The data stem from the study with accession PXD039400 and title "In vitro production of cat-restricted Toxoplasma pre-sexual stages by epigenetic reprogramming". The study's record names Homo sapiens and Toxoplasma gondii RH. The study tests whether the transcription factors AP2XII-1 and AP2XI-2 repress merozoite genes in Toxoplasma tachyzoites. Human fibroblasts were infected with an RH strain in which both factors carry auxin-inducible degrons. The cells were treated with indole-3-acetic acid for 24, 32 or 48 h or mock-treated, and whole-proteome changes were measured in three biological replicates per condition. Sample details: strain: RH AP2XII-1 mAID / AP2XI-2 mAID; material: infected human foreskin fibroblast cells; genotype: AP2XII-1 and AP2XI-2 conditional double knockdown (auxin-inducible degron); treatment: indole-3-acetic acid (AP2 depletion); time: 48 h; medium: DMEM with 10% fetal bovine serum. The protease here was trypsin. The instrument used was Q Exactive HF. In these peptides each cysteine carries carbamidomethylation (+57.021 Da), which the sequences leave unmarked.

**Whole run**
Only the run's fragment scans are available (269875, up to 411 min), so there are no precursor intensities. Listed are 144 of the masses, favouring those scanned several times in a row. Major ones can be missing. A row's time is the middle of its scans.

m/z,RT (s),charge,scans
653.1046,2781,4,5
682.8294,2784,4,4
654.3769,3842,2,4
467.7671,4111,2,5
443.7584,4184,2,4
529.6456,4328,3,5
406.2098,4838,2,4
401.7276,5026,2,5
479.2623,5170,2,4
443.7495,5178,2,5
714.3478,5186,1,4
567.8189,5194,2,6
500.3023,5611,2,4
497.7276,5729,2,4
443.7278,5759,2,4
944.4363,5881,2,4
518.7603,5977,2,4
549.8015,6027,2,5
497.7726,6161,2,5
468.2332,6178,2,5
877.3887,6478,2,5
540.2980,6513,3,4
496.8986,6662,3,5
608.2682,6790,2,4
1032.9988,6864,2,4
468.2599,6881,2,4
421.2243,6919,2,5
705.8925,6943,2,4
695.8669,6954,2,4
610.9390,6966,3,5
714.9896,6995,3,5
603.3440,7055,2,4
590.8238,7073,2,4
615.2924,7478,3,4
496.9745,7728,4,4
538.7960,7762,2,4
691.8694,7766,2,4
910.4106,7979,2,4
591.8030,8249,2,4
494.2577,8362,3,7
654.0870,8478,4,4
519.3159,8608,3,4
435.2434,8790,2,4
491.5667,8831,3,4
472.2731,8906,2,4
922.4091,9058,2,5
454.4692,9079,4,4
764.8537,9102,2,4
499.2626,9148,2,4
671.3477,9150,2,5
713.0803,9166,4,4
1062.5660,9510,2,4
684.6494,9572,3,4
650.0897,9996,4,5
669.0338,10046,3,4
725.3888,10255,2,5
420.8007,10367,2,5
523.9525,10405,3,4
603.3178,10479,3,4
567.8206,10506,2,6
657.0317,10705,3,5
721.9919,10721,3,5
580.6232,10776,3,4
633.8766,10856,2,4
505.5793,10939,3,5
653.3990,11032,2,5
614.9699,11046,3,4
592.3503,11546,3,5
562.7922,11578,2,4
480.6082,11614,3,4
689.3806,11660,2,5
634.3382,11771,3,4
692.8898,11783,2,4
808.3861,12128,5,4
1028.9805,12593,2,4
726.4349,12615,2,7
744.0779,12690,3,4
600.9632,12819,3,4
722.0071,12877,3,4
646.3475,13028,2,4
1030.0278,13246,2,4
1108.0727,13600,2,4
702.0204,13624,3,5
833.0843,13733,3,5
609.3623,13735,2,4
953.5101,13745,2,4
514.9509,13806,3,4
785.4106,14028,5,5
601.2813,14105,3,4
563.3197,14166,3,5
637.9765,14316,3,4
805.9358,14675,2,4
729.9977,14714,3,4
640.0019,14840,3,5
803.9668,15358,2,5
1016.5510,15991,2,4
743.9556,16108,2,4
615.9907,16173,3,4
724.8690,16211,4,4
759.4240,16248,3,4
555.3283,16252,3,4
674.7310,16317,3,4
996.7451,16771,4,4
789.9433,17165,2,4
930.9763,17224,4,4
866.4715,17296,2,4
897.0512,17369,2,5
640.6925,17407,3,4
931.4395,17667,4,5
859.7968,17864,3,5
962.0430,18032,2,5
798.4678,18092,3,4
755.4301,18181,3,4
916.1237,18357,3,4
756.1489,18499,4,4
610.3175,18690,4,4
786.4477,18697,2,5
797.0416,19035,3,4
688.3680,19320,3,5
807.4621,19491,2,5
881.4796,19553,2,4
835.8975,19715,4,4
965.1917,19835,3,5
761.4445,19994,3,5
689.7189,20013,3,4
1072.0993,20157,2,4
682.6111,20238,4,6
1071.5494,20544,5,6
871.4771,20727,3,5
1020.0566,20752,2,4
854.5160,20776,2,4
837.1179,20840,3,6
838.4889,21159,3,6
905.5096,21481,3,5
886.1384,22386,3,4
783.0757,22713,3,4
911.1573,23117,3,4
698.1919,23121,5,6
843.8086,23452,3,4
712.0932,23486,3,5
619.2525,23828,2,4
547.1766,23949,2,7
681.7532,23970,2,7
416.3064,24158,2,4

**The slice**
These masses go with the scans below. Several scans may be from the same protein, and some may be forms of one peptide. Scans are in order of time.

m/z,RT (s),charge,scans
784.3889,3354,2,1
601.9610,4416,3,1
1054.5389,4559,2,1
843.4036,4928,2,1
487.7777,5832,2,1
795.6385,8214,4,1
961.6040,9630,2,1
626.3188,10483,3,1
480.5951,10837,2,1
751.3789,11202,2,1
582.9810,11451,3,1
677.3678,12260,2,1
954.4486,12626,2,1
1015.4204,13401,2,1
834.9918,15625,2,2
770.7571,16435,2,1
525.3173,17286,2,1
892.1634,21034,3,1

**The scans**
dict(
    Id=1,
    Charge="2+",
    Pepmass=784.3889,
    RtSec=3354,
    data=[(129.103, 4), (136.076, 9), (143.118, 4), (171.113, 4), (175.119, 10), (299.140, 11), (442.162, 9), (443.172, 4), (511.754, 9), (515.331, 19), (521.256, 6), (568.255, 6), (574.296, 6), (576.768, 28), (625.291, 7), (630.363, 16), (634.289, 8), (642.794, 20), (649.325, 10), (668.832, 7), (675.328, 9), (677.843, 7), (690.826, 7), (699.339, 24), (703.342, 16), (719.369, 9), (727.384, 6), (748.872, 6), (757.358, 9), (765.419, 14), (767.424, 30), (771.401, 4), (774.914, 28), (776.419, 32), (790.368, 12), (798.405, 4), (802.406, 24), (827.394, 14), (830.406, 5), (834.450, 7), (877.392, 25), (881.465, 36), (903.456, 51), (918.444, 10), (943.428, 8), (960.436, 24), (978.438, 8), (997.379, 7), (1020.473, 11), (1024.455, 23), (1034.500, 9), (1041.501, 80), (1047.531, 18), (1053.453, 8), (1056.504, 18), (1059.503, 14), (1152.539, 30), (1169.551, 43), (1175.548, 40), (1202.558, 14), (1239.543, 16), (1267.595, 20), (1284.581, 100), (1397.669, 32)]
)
Fragment matches:
1284.581  y10
1041.501  y8
1169.551  y9
881.465  y7
1397.669  y11
767.424  y6
1152.539  y9-NH3
576.768  y9-NH3^2
699.339  y11^2
1024.455  y8-NH3
642.794  y10^2
515.331  y4
630.363  y5
175.119  y1
1053.453  b9
634.289  y10-NH3^2
690.826  y11-NH3^2
748.872  y12^2
521.256  y8^2
171.113  b2
143.118  a2
Putative IDs:
1. AVIDQCNHDNILR, confident

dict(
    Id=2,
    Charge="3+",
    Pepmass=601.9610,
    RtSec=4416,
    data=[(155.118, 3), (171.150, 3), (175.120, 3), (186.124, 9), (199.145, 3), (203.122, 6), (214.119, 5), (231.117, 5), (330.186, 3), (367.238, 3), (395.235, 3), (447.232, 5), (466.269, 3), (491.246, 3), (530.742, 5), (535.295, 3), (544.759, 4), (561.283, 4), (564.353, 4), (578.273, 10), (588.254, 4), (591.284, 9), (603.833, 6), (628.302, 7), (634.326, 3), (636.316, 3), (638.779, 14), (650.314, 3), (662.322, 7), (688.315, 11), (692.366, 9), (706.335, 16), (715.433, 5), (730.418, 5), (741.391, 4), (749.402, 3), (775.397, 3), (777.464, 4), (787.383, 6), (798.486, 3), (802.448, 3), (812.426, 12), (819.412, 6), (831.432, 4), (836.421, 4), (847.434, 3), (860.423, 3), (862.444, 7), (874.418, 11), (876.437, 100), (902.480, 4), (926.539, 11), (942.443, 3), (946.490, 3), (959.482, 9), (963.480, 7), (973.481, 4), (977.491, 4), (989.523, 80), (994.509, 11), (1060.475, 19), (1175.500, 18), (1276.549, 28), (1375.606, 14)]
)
Fragment matches:
1276.549  y12
1060.475  y10
1175.500  y11
1375.606  y13
638.779  y12^2
688.315  y13^2
874.418  y8
203.122  a2
787.383  y7
231.117  b2
530.742  y10^2
588.254  y11^2
650.314  y6
535.295  y5
330.186  b3
Putative IDs:
1. VMVVVTDGESHDGSMLK, confident
Likely interfering peptide: NVIGLQMGTNR (2+, m/z 601.82): y1 175.120, b2 214.119, y4 447.232, y5 578.273, y6 706.335, y7 819.412, y8 876.437, y9 989.523

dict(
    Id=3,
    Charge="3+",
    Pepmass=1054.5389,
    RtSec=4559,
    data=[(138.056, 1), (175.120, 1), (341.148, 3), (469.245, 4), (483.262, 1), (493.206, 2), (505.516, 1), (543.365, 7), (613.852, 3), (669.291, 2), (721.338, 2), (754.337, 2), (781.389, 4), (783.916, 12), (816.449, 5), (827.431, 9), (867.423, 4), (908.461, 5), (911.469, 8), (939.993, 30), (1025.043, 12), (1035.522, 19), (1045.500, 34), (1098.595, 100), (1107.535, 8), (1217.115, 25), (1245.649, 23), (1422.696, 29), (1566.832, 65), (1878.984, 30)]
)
Fragment matches:
1098.595  y11
1566.832  y16
939.993  y20^2
1878.984  y20
1217.115  y26^2
1245.649  y27^2
783.916  y16^2
1025.043  y22^2
827.431  y17^2
1107.535  b26-NH3^2
911.469  y19^2
543.365  y5
908.461  b11-H2O
816.449  y8
469.245  internal PGGEK
341.148  internal PGGE
613.852  y12^2
175.120  y1
483.262  b6
Putative IDs:
1. ALGPSGSTGPTGEGIGPASPGGEKPANASDVVVAR picked at isotope +1, probable

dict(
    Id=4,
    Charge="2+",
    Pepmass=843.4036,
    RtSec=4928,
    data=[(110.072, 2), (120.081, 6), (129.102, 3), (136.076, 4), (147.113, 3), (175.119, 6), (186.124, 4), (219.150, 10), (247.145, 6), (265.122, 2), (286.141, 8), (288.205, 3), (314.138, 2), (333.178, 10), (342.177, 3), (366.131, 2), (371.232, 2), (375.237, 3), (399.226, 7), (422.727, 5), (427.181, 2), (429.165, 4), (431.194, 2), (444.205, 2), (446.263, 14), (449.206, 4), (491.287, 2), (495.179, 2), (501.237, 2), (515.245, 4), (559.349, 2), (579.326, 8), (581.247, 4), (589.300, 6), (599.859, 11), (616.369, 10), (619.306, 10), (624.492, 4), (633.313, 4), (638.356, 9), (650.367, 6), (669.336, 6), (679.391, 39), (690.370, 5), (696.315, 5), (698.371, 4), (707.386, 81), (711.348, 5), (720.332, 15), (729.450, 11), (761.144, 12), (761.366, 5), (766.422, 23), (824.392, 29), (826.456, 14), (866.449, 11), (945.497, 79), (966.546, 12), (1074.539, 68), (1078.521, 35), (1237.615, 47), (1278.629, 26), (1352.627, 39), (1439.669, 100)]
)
Fragment matches:
1439.669  y13
707.386  y7
945.497  y9
1074.539  y10
1237.615  y11
1352.627  y12
720.332  y13^2
219.150  a2
619.306  y11^2
579.326  y5
650.367  y6
175.119  y1
120.081  imm(F)
247.145  b2
761.366  y14-NH3^2
422.727  y8^2
690.370  y7-NH3
449.206  b4
136.076  imm(Y)
375.237  y3
288.205  y2
366.131  internal SDY
110.072  imm(H)
431.194  b4-H2O
Putative IDs:
1. FVSDYETHGAGFSIR, confident

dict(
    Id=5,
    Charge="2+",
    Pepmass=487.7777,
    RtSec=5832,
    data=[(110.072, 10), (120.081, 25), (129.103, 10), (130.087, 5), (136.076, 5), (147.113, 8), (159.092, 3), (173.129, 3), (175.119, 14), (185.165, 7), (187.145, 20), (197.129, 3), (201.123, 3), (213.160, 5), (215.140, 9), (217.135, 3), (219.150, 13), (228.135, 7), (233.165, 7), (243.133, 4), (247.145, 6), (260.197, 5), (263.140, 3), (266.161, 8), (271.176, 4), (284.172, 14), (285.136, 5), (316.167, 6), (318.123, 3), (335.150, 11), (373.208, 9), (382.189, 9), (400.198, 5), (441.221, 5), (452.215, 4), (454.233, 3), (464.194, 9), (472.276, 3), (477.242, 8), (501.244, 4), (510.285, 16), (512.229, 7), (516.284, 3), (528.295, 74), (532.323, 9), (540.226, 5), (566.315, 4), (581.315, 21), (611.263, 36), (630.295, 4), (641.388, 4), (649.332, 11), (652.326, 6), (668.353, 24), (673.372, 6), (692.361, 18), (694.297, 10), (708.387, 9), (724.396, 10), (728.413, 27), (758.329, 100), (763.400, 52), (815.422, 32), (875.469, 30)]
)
Fragment matches:
528.295  y4
728.413  y6
120.081  imm(F)
510.285  y4-H2O
284.172  y2
219.150  a2
110.072  imm(H)
129.103  y1-H2O
382.189  internal PFH
147.113  y1
266.161  y2-H2O
673.372  b6-H2O
247.145  b2
316.167  b3-H2O
130.087  y1-NH3
Putative IDs:
1. VFSIPFHK, confident

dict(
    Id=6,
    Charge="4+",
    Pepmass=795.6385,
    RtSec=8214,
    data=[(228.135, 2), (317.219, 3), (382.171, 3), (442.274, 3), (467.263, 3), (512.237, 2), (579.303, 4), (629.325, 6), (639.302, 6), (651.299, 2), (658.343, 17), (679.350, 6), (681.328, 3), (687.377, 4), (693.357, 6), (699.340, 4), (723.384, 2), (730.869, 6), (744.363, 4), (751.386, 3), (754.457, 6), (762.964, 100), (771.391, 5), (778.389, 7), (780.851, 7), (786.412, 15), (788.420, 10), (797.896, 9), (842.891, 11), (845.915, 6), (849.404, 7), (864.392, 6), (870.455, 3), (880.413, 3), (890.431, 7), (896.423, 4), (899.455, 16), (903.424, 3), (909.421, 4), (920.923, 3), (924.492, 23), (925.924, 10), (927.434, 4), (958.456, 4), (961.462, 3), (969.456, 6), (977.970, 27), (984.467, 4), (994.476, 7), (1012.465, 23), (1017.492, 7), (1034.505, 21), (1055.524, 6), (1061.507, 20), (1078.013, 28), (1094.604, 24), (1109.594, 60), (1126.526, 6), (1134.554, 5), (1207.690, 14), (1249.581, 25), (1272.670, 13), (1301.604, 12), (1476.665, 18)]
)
Fragment matches:
1078.013  y19^2
1249.581  y22^2
1034.505  y18^2
1476.665  y13
658.343  y6
1301.604  b25-NH3^2
1017.492  y9
1134.554  y20^2
920.923  y16^2
382.171  b5-NH3
512.237  internal PADLD
228.135  internal LGG
Putative IDs:
1. GNLGGIAVDDISINNHISQEDCAKPADLDK, probable

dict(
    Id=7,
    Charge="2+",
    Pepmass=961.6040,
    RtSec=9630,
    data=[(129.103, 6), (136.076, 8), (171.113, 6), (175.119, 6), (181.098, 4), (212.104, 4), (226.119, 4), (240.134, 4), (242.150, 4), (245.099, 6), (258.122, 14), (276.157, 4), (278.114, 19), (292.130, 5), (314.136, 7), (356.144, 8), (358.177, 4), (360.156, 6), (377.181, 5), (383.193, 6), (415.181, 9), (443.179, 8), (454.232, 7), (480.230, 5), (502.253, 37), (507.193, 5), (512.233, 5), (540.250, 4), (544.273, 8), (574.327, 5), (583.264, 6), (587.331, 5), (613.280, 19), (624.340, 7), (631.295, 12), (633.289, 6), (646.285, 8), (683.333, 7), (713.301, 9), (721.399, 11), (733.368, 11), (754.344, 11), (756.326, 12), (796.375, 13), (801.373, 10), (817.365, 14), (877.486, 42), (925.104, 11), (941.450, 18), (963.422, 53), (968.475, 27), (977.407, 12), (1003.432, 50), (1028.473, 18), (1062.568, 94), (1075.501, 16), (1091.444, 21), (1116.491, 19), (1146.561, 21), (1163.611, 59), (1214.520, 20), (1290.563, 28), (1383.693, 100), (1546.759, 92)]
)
Fragment matches: no assignments
Putative IDs: unassigned

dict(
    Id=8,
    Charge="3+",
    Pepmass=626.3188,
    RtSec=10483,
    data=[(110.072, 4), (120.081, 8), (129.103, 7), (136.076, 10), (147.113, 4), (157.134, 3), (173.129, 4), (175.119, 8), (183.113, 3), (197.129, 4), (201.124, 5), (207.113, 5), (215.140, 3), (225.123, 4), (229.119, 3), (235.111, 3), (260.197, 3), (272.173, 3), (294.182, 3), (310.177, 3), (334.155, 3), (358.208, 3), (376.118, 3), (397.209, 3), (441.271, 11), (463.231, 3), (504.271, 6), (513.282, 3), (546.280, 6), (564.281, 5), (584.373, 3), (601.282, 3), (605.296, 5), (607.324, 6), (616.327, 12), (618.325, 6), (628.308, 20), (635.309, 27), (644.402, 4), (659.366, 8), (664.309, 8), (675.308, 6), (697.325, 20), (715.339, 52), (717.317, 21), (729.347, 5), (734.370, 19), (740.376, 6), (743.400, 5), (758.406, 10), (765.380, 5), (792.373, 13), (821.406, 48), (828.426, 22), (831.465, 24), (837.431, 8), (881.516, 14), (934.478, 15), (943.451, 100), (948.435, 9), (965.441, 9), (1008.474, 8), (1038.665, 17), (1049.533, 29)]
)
Fragment matches:
943.451  b8
715.339  b6
821.406  y7
1049.533  y9
635.309  y5
828.426  b7
628.308  b5
697.325  b6-H2O
734.370  y6
934.478  y8
616.327  y11-H2O^2
129.103  y1-H2O
504.271  y4
201.124  internal SL
147.113  y1
173.129  internal SL-CO
260.197  y2
229.119  internal LD
513.282  b4
183.113  internal SL-H2O
463.231  b8-H2O^2
376.118  internal MDE
Putative IDs:
1. RLENDSLDLSVMDELK, confident

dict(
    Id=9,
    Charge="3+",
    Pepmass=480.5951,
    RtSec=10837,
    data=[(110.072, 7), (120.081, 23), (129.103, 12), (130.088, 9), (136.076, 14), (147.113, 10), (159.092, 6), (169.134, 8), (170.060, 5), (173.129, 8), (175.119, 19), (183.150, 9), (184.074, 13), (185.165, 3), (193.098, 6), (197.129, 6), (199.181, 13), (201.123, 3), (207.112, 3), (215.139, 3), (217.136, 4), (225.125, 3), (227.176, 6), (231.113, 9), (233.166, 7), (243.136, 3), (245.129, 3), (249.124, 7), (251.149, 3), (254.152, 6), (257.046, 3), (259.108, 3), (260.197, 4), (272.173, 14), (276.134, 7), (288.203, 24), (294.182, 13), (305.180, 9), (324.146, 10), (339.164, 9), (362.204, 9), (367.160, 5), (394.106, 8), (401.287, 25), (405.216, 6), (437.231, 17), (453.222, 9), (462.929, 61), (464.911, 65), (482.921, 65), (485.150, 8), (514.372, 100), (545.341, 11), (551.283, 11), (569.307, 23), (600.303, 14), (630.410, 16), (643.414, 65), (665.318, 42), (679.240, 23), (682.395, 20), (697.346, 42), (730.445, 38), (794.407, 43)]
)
Fragment matches:
514.372  y4
643.414  y5
665.318  b5
401.287  y3
288.203  y2
175.119  y1
437.231  b3
324.146  b2
110.072  imm(H)
159.092  imm(W)
Putative IDs:
1. WHINNMELILR picked at isotope +1, confident

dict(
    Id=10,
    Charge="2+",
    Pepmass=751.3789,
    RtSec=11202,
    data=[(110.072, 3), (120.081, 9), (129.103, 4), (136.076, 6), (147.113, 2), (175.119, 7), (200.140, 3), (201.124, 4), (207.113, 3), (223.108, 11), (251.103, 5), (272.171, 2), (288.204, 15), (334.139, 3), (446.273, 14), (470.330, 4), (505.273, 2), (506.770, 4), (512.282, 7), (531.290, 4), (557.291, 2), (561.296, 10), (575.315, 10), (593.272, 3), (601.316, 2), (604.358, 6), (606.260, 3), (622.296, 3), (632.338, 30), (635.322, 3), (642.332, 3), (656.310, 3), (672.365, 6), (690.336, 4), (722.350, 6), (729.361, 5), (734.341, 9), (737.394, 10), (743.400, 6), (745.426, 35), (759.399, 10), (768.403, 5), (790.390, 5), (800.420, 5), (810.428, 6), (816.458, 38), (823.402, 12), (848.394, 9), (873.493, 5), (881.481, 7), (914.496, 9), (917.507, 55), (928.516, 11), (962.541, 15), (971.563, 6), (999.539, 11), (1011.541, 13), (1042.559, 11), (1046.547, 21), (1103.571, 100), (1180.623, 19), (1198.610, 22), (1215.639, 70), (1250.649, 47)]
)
Fragment matches:
1103.571  y11
917.507  y9
1250.649  y12
816.458  y8
745.426  y7
632.338  y6
1046.547  y10
446.273  y4
223.108  a2
561.296  y5
120.081  imm(F)
175.119  y1
136.076  imm(Y)
251.103  b2
201.124  internal LS
334.139  internal FGE
Putative IDs:
1. SYFGETALADALSR picked at isotope +1, confident

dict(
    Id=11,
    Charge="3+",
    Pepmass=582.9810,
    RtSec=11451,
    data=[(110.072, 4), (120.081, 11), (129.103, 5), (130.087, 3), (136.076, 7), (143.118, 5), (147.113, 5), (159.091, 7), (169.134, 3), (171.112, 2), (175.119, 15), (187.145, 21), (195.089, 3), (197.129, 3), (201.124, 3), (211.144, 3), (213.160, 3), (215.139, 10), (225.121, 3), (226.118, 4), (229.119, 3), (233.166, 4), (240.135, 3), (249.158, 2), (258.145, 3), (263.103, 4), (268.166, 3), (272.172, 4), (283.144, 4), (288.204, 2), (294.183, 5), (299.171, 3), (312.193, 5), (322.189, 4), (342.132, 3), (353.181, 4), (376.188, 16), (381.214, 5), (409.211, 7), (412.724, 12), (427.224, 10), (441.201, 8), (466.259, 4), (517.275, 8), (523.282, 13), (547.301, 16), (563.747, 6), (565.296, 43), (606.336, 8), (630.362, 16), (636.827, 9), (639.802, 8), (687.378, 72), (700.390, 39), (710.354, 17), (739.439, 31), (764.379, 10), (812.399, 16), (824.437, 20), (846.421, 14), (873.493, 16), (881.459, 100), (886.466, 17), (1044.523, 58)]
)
Fragment matches:
881.459  y9
687.378  y7
1044.523  y10
187.145  a2
824.437  y8
710.354  y13^2
376.188  internal IFD
630.362  y6
175.119  y1
412.724  y8^2
120.081  imm(F)
215.139  b2
636.827  y12^2
517.275  y5
136.076  imm(Y)
143.118  internal GL-CO
263.103  internal FD
110.072  imm(H)
272.172  y2
197.129  b2-H2O
201.124  internal LS
195.089  internal GH
229.119  internal DL
258.145  internal GLS
240.135  internal GLS-H2O
171.112  internal GL
Putative IDs:
1. TLIFDLYGHGLSASPR, confident

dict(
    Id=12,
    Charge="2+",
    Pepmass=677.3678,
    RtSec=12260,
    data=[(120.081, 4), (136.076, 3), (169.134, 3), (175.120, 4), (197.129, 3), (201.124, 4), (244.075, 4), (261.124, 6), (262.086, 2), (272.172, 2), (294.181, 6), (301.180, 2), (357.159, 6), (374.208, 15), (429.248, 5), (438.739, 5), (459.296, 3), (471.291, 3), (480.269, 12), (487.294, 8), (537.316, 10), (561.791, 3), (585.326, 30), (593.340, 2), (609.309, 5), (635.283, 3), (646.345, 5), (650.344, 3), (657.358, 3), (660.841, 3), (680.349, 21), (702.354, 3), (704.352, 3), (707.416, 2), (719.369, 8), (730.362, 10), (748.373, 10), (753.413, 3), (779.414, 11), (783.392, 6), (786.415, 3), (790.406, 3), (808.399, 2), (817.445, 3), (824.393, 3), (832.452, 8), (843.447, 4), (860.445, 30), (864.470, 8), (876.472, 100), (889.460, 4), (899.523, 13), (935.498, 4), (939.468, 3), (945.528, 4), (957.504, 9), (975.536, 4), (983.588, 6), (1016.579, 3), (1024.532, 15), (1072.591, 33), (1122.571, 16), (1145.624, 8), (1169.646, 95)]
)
Fragment matches:
1169.646  y10
1072.591  y9
585.326  y10^2
975.536  y8
175.120  y1
136.076  imm(Y)
272.172  y2
Putative IDs:
1. SPPPPYSRLSPR, unlikely
Likely interfering peptide: CTIPYLLPPVPVAEPAHR (3+, m/z 677.37): b2 262.086, y4 480.269, y5 609.309, b5 635.283, y6 680.349, b6 748.373, y7 779.414, y8 876.472

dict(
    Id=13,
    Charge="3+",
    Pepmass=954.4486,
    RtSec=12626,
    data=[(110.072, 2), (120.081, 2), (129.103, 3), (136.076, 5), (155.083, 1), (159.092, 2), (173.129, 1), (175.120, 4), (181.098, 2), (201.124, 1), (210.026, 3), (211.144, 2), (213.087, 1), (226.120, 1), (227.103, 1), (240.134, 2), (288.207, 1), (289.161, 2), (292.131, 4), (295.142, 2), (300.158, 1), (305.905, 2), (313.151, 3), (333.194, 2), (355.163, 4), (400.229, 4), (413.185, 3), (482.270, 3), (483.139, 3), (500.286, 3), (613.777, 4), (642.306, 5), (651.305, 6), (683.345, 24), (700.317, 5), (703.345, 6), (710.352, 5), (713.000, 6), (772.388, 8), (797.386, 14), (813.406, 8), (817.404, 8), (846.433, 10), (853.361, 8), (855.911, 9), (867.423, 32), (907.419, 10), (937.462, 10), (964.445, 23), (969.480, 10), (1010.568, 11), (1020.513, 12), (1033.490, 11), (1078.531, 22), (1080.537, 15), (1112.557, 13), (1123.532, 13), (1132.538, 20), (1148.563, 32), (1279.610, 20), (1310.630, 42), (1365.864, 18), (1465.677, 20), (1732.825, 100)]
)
Fragment matches:
1148.563  y10
964.445  y8
1465.677  y12
1279.610  y11
907.419  y7
136.076  imm(Y)
642.306  y5
292.131  b2
129.103  y1-H2O
159.092  imm(W)
333.194  y2
110.072  imm(H)
Putative IDs:
1. YQKPEEYDQ(deam)LVWMAIGHQGDHWK picked at isotope +2, possible
2. YQKPEEYDQLVWMAIGHQGDHWK picked at isotope +3, possible

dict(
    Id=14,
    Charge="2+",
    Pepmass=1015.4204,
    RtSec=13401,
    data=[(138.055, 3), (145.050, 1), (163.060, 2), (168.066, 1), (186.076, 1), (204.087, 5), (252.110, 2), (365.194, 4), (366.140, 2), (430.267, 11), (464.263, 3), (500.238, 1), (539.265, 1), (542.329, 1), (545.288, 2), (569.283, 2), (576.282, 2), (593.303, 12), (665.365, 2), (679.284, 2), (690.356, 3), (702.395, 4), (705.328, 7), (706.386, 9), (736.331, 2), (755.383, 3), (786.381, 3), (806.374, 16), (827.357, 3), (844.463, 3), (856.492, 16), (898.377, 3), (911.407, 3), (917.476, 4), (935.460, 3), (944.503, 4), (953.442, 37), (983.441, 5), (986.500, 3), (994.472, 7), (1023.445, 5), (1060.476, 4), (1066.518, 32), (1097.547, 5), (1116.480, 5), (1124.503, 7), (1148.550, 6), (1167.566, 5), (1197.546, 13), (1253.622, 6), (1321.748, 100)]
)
Fragment matches: no assignments
Putative IDs: not identified

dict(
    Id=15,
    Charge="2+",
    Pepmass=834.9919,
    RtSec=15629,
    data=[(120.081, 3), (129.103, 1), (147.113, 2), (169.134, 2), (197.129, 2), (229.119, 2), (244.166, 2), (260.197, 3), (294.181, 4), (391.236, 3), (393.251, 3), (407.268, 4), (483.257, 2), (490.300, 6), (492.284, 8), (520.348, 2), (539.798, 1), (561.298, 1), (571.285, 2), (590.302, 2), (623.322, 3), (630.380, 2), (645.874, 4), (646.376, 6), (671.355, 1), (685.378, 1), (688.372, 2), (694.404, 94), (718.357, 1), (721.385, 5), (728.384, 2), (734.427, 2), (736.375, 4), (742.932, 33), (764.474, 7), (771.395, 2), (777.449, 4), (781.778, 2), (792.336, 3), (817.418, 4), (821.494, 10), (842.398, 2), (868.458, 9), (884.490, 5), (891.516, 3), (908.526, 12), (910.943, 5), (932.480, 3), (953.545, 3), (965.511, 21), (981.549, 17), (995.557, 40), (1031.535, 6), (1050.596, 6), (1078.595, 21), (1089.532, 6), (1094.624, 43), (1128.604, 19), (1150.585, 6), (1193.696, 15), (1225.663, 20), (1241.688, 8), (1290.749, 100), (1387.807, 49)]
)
Fragment matches:
1290.749  y12
694.404  y13^2
1387.807  y13
1094.624  y10
995.557  y9
742.932  y14^2
1193.696  y11
908.526  y8
821.494  y7
764.474  y6
490.300  internal PPPVV
407.268  y3
294.181  internal PPV
645.874  y12^2
393.251  internal PPVV
120.081  imm(F)
260.197  y2
391.236  internal PPPV
197.129  internal PV
147.113  y1
169.134  internal PV-CO
520.348  y4
129.103  y1-H2O
Putative IDs:
1. IAPPPVVSSGPFLFIK, confident

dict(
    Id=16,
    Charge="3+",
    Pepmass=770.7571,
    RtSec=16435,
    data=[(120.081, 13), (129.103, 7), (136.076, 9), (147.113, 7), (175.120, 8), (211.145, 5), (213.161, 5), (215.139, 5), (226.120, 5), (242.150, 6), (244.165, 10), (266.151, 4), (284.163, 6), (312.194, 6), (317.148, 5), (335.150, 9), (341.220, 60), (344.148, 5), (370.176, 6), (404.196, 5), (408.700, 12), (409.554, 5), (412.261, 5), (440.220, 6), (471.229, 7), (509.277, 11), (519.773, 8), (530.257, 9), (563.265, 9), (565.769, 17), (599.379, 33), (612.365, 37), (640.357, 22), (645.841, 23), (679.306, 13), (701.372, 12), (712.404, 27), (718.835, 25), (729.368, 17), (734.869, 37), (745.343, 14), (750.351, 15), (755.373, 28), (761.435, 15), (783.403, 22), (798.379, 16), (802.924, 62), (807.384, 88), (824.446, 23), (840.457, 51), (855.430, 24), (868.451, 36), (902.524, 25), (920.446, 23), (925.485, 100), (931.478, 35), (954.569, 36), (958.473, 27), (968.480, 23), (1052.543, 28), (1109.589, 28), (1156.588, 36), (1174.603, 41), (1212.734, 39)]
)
Fragment matches:
341.220  y3
612.365  y6
954.569  y9
958.473  b11
824.446  y8-NH3
798.379  b9-H2O
745.343  b8
244.165  y2
129.103  y1-H2O
147.113  y1
471.229  b5-H2O
370.176  b4-H2O
317.148  b3
412.261  y4
Putative IDs:
1. TNTATAANAAAVNALLQTLSAPPK picked at isotope +1, probable

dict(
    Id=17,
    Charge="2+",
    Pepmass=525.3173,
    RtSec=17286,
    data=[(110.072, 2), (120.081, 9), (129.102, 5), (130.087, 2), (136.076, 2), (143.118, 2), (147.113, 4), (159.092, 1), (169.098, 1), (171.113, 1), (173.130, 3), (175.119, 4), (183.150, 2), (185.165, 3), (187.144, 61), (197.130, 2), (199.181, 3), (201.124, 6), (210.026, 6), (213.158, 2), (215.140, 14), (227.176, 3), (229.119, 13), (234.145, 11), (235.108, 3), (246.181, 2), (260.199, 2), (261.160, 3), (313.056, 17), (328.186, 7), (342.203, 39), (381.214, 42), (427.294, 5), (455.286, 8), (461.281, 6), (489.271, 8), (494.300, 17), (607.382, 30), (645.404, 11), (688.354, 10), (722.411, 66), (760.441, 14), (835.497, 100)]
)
Fragment matches:
835.497  y7
722.411  y6
187.144  a2
381.214  y3
342.203  internal LLD
607.382  y5
494.300  y4
215.140  b2
229.119  internal LD
234.145  y2
120.081  imm(F)
455.286  internal LLDL
489.271  internal DLLF
201.124  internal LD-CO
129.102  y1-H2O
147.113  y1
199.181  internal LL-CO
227.176  internal LL
261.160  internal LF
235.108  internal FS
197.130  b2-H2O
130.087  y1-NH3
Putative IDs:
1. TLLDLLFSK, confident

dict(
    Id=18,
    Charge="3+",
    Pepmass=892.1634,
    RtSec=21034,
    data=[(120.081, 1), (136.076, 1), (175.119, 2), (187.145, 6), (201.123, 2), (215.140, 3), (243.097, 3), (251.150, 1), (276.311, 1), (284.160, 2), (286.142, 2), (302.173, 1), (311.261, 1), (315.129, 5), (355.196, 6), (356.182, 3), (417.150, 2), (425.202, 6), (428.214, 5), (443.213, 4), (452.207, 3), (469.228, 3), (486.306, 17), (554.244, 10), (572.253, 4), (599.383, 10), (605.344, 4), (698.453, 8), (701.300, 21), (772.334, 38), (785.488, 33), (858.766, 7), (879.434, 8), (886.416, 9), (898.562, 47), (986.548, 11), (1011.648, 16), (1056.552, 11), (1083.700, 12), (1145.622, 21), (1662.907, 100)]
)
Fragment matches:
1662.907  y14
986.548  y8
355.196  b4-H2O
187.145  a2
315.129  internal GEQ
428.214  internal GEQL
215.140  b2
284.160  b3-H2O
286.142  internal VGE
302.173  b3
Putative IDs:
1. TISAVGEQLLPTVEHLQLELDQLK, possible

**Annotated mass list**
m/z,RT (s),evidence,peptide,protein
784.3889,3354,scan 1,AVIDQCNHDNILR,ITGA2
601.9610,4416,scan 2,VMVVVTDGESHDGSMLK,ITGA2
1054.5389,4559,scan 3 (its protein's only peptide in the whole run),ALGPSGSTGPTGEGIGPASPGGEKPANASDVVVAR picked at isotope +1,C2 domain-containing protein (B9Q5T5) (rests on one peptide)
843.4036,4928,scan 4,FVSDYETHGAGFSIR,NRP1
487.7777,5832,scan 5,VFSIPFHK,ITGA2
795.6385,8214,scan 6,GNLGGIAVDDISINNHISQEDCAKPADLDK,NRP1
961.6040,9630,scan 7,unlabelled,-
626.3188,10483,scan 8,RLENDSLDLSVMDELK,NOT2/NOT3/NOT5 domain-containing protein (B6KJY8)
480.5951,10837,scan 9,WHINNMELILR picked at isotope +1,NOT2/NOT3/NOT5 domain-containing protein (B6KJY8)
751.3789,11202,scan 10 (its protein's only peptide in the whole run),SYFGETALADALSR picked at isotope +1,C2 domain-containing protein (B9Q5T5) (rests on one peptide)
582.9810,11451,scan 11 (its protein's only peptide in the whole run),TLIFDLYGHGLSASPR,"Hydrolase, alpha/beta fold family domain containing protein (B9QAV2) (rests on one peptide)"
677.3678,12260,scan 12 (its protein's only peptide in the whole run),SPPPPYSRLSPR (only a guess),"SMAD6, if the peptide is right (rests on one peptide)"
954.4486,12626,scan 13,YQKPEEYDQ(deam)LVWMAIGHQGDHWK picked at isotope +2 (uncertain),NRP1
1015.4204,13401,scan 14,unlabelled,-
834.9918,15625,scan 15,IAPPPVVSSGPFLFIK,NRP1
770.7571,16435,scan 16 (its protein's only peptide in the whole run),TNTATAANAAAVNALLQTLSAPPK picked at isotope +1,C2 domain-containing protein (B9Q5T5) (rests on one peptide)
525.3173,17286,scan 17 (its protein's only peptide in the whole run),TLLDLLFSK,C2 domain-containing protein (B9Q5T5) (rests on one peptide)
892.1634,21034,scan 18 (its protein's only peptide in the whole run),TISAVGEQLLPTVEHLQLELDQLK (uncertain),"SUN1, if the peptide is right (rests on one peptide)"

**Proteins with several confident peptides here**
- Scans 1, 2 and 5: 3 peptides of Integrin alpha-2 (ITGA2, P17301, Homo sapiens). These scans cover residues 277-306 and 780-787 of its 1181 residues.
- Scans 3, 10, 16 and 17: 4 peptides of C2 domain-containing protein (BN1205_017210, B9Q5T5, Toxoplasma gondii). These scans cover residues 121-155, 776-784, 1422-1435 and 1656-1679 of its 1972 residues.
- Scans 4, 6, 13 and 15: 4 peptides of Neuropilin-1 (NRP1, O14786, Homo sapiens). These scans cover residues 107-137, 742-764 and 788-817 of its 923 residues.
- Scans 8 and 9: 2 peptides of NOT2/NOT3/NOT5 domain-containing protein (BN1205_022630, B6KJY8, Toxoplasma gondii). These scans cover residues 180-206 of its 778 residues.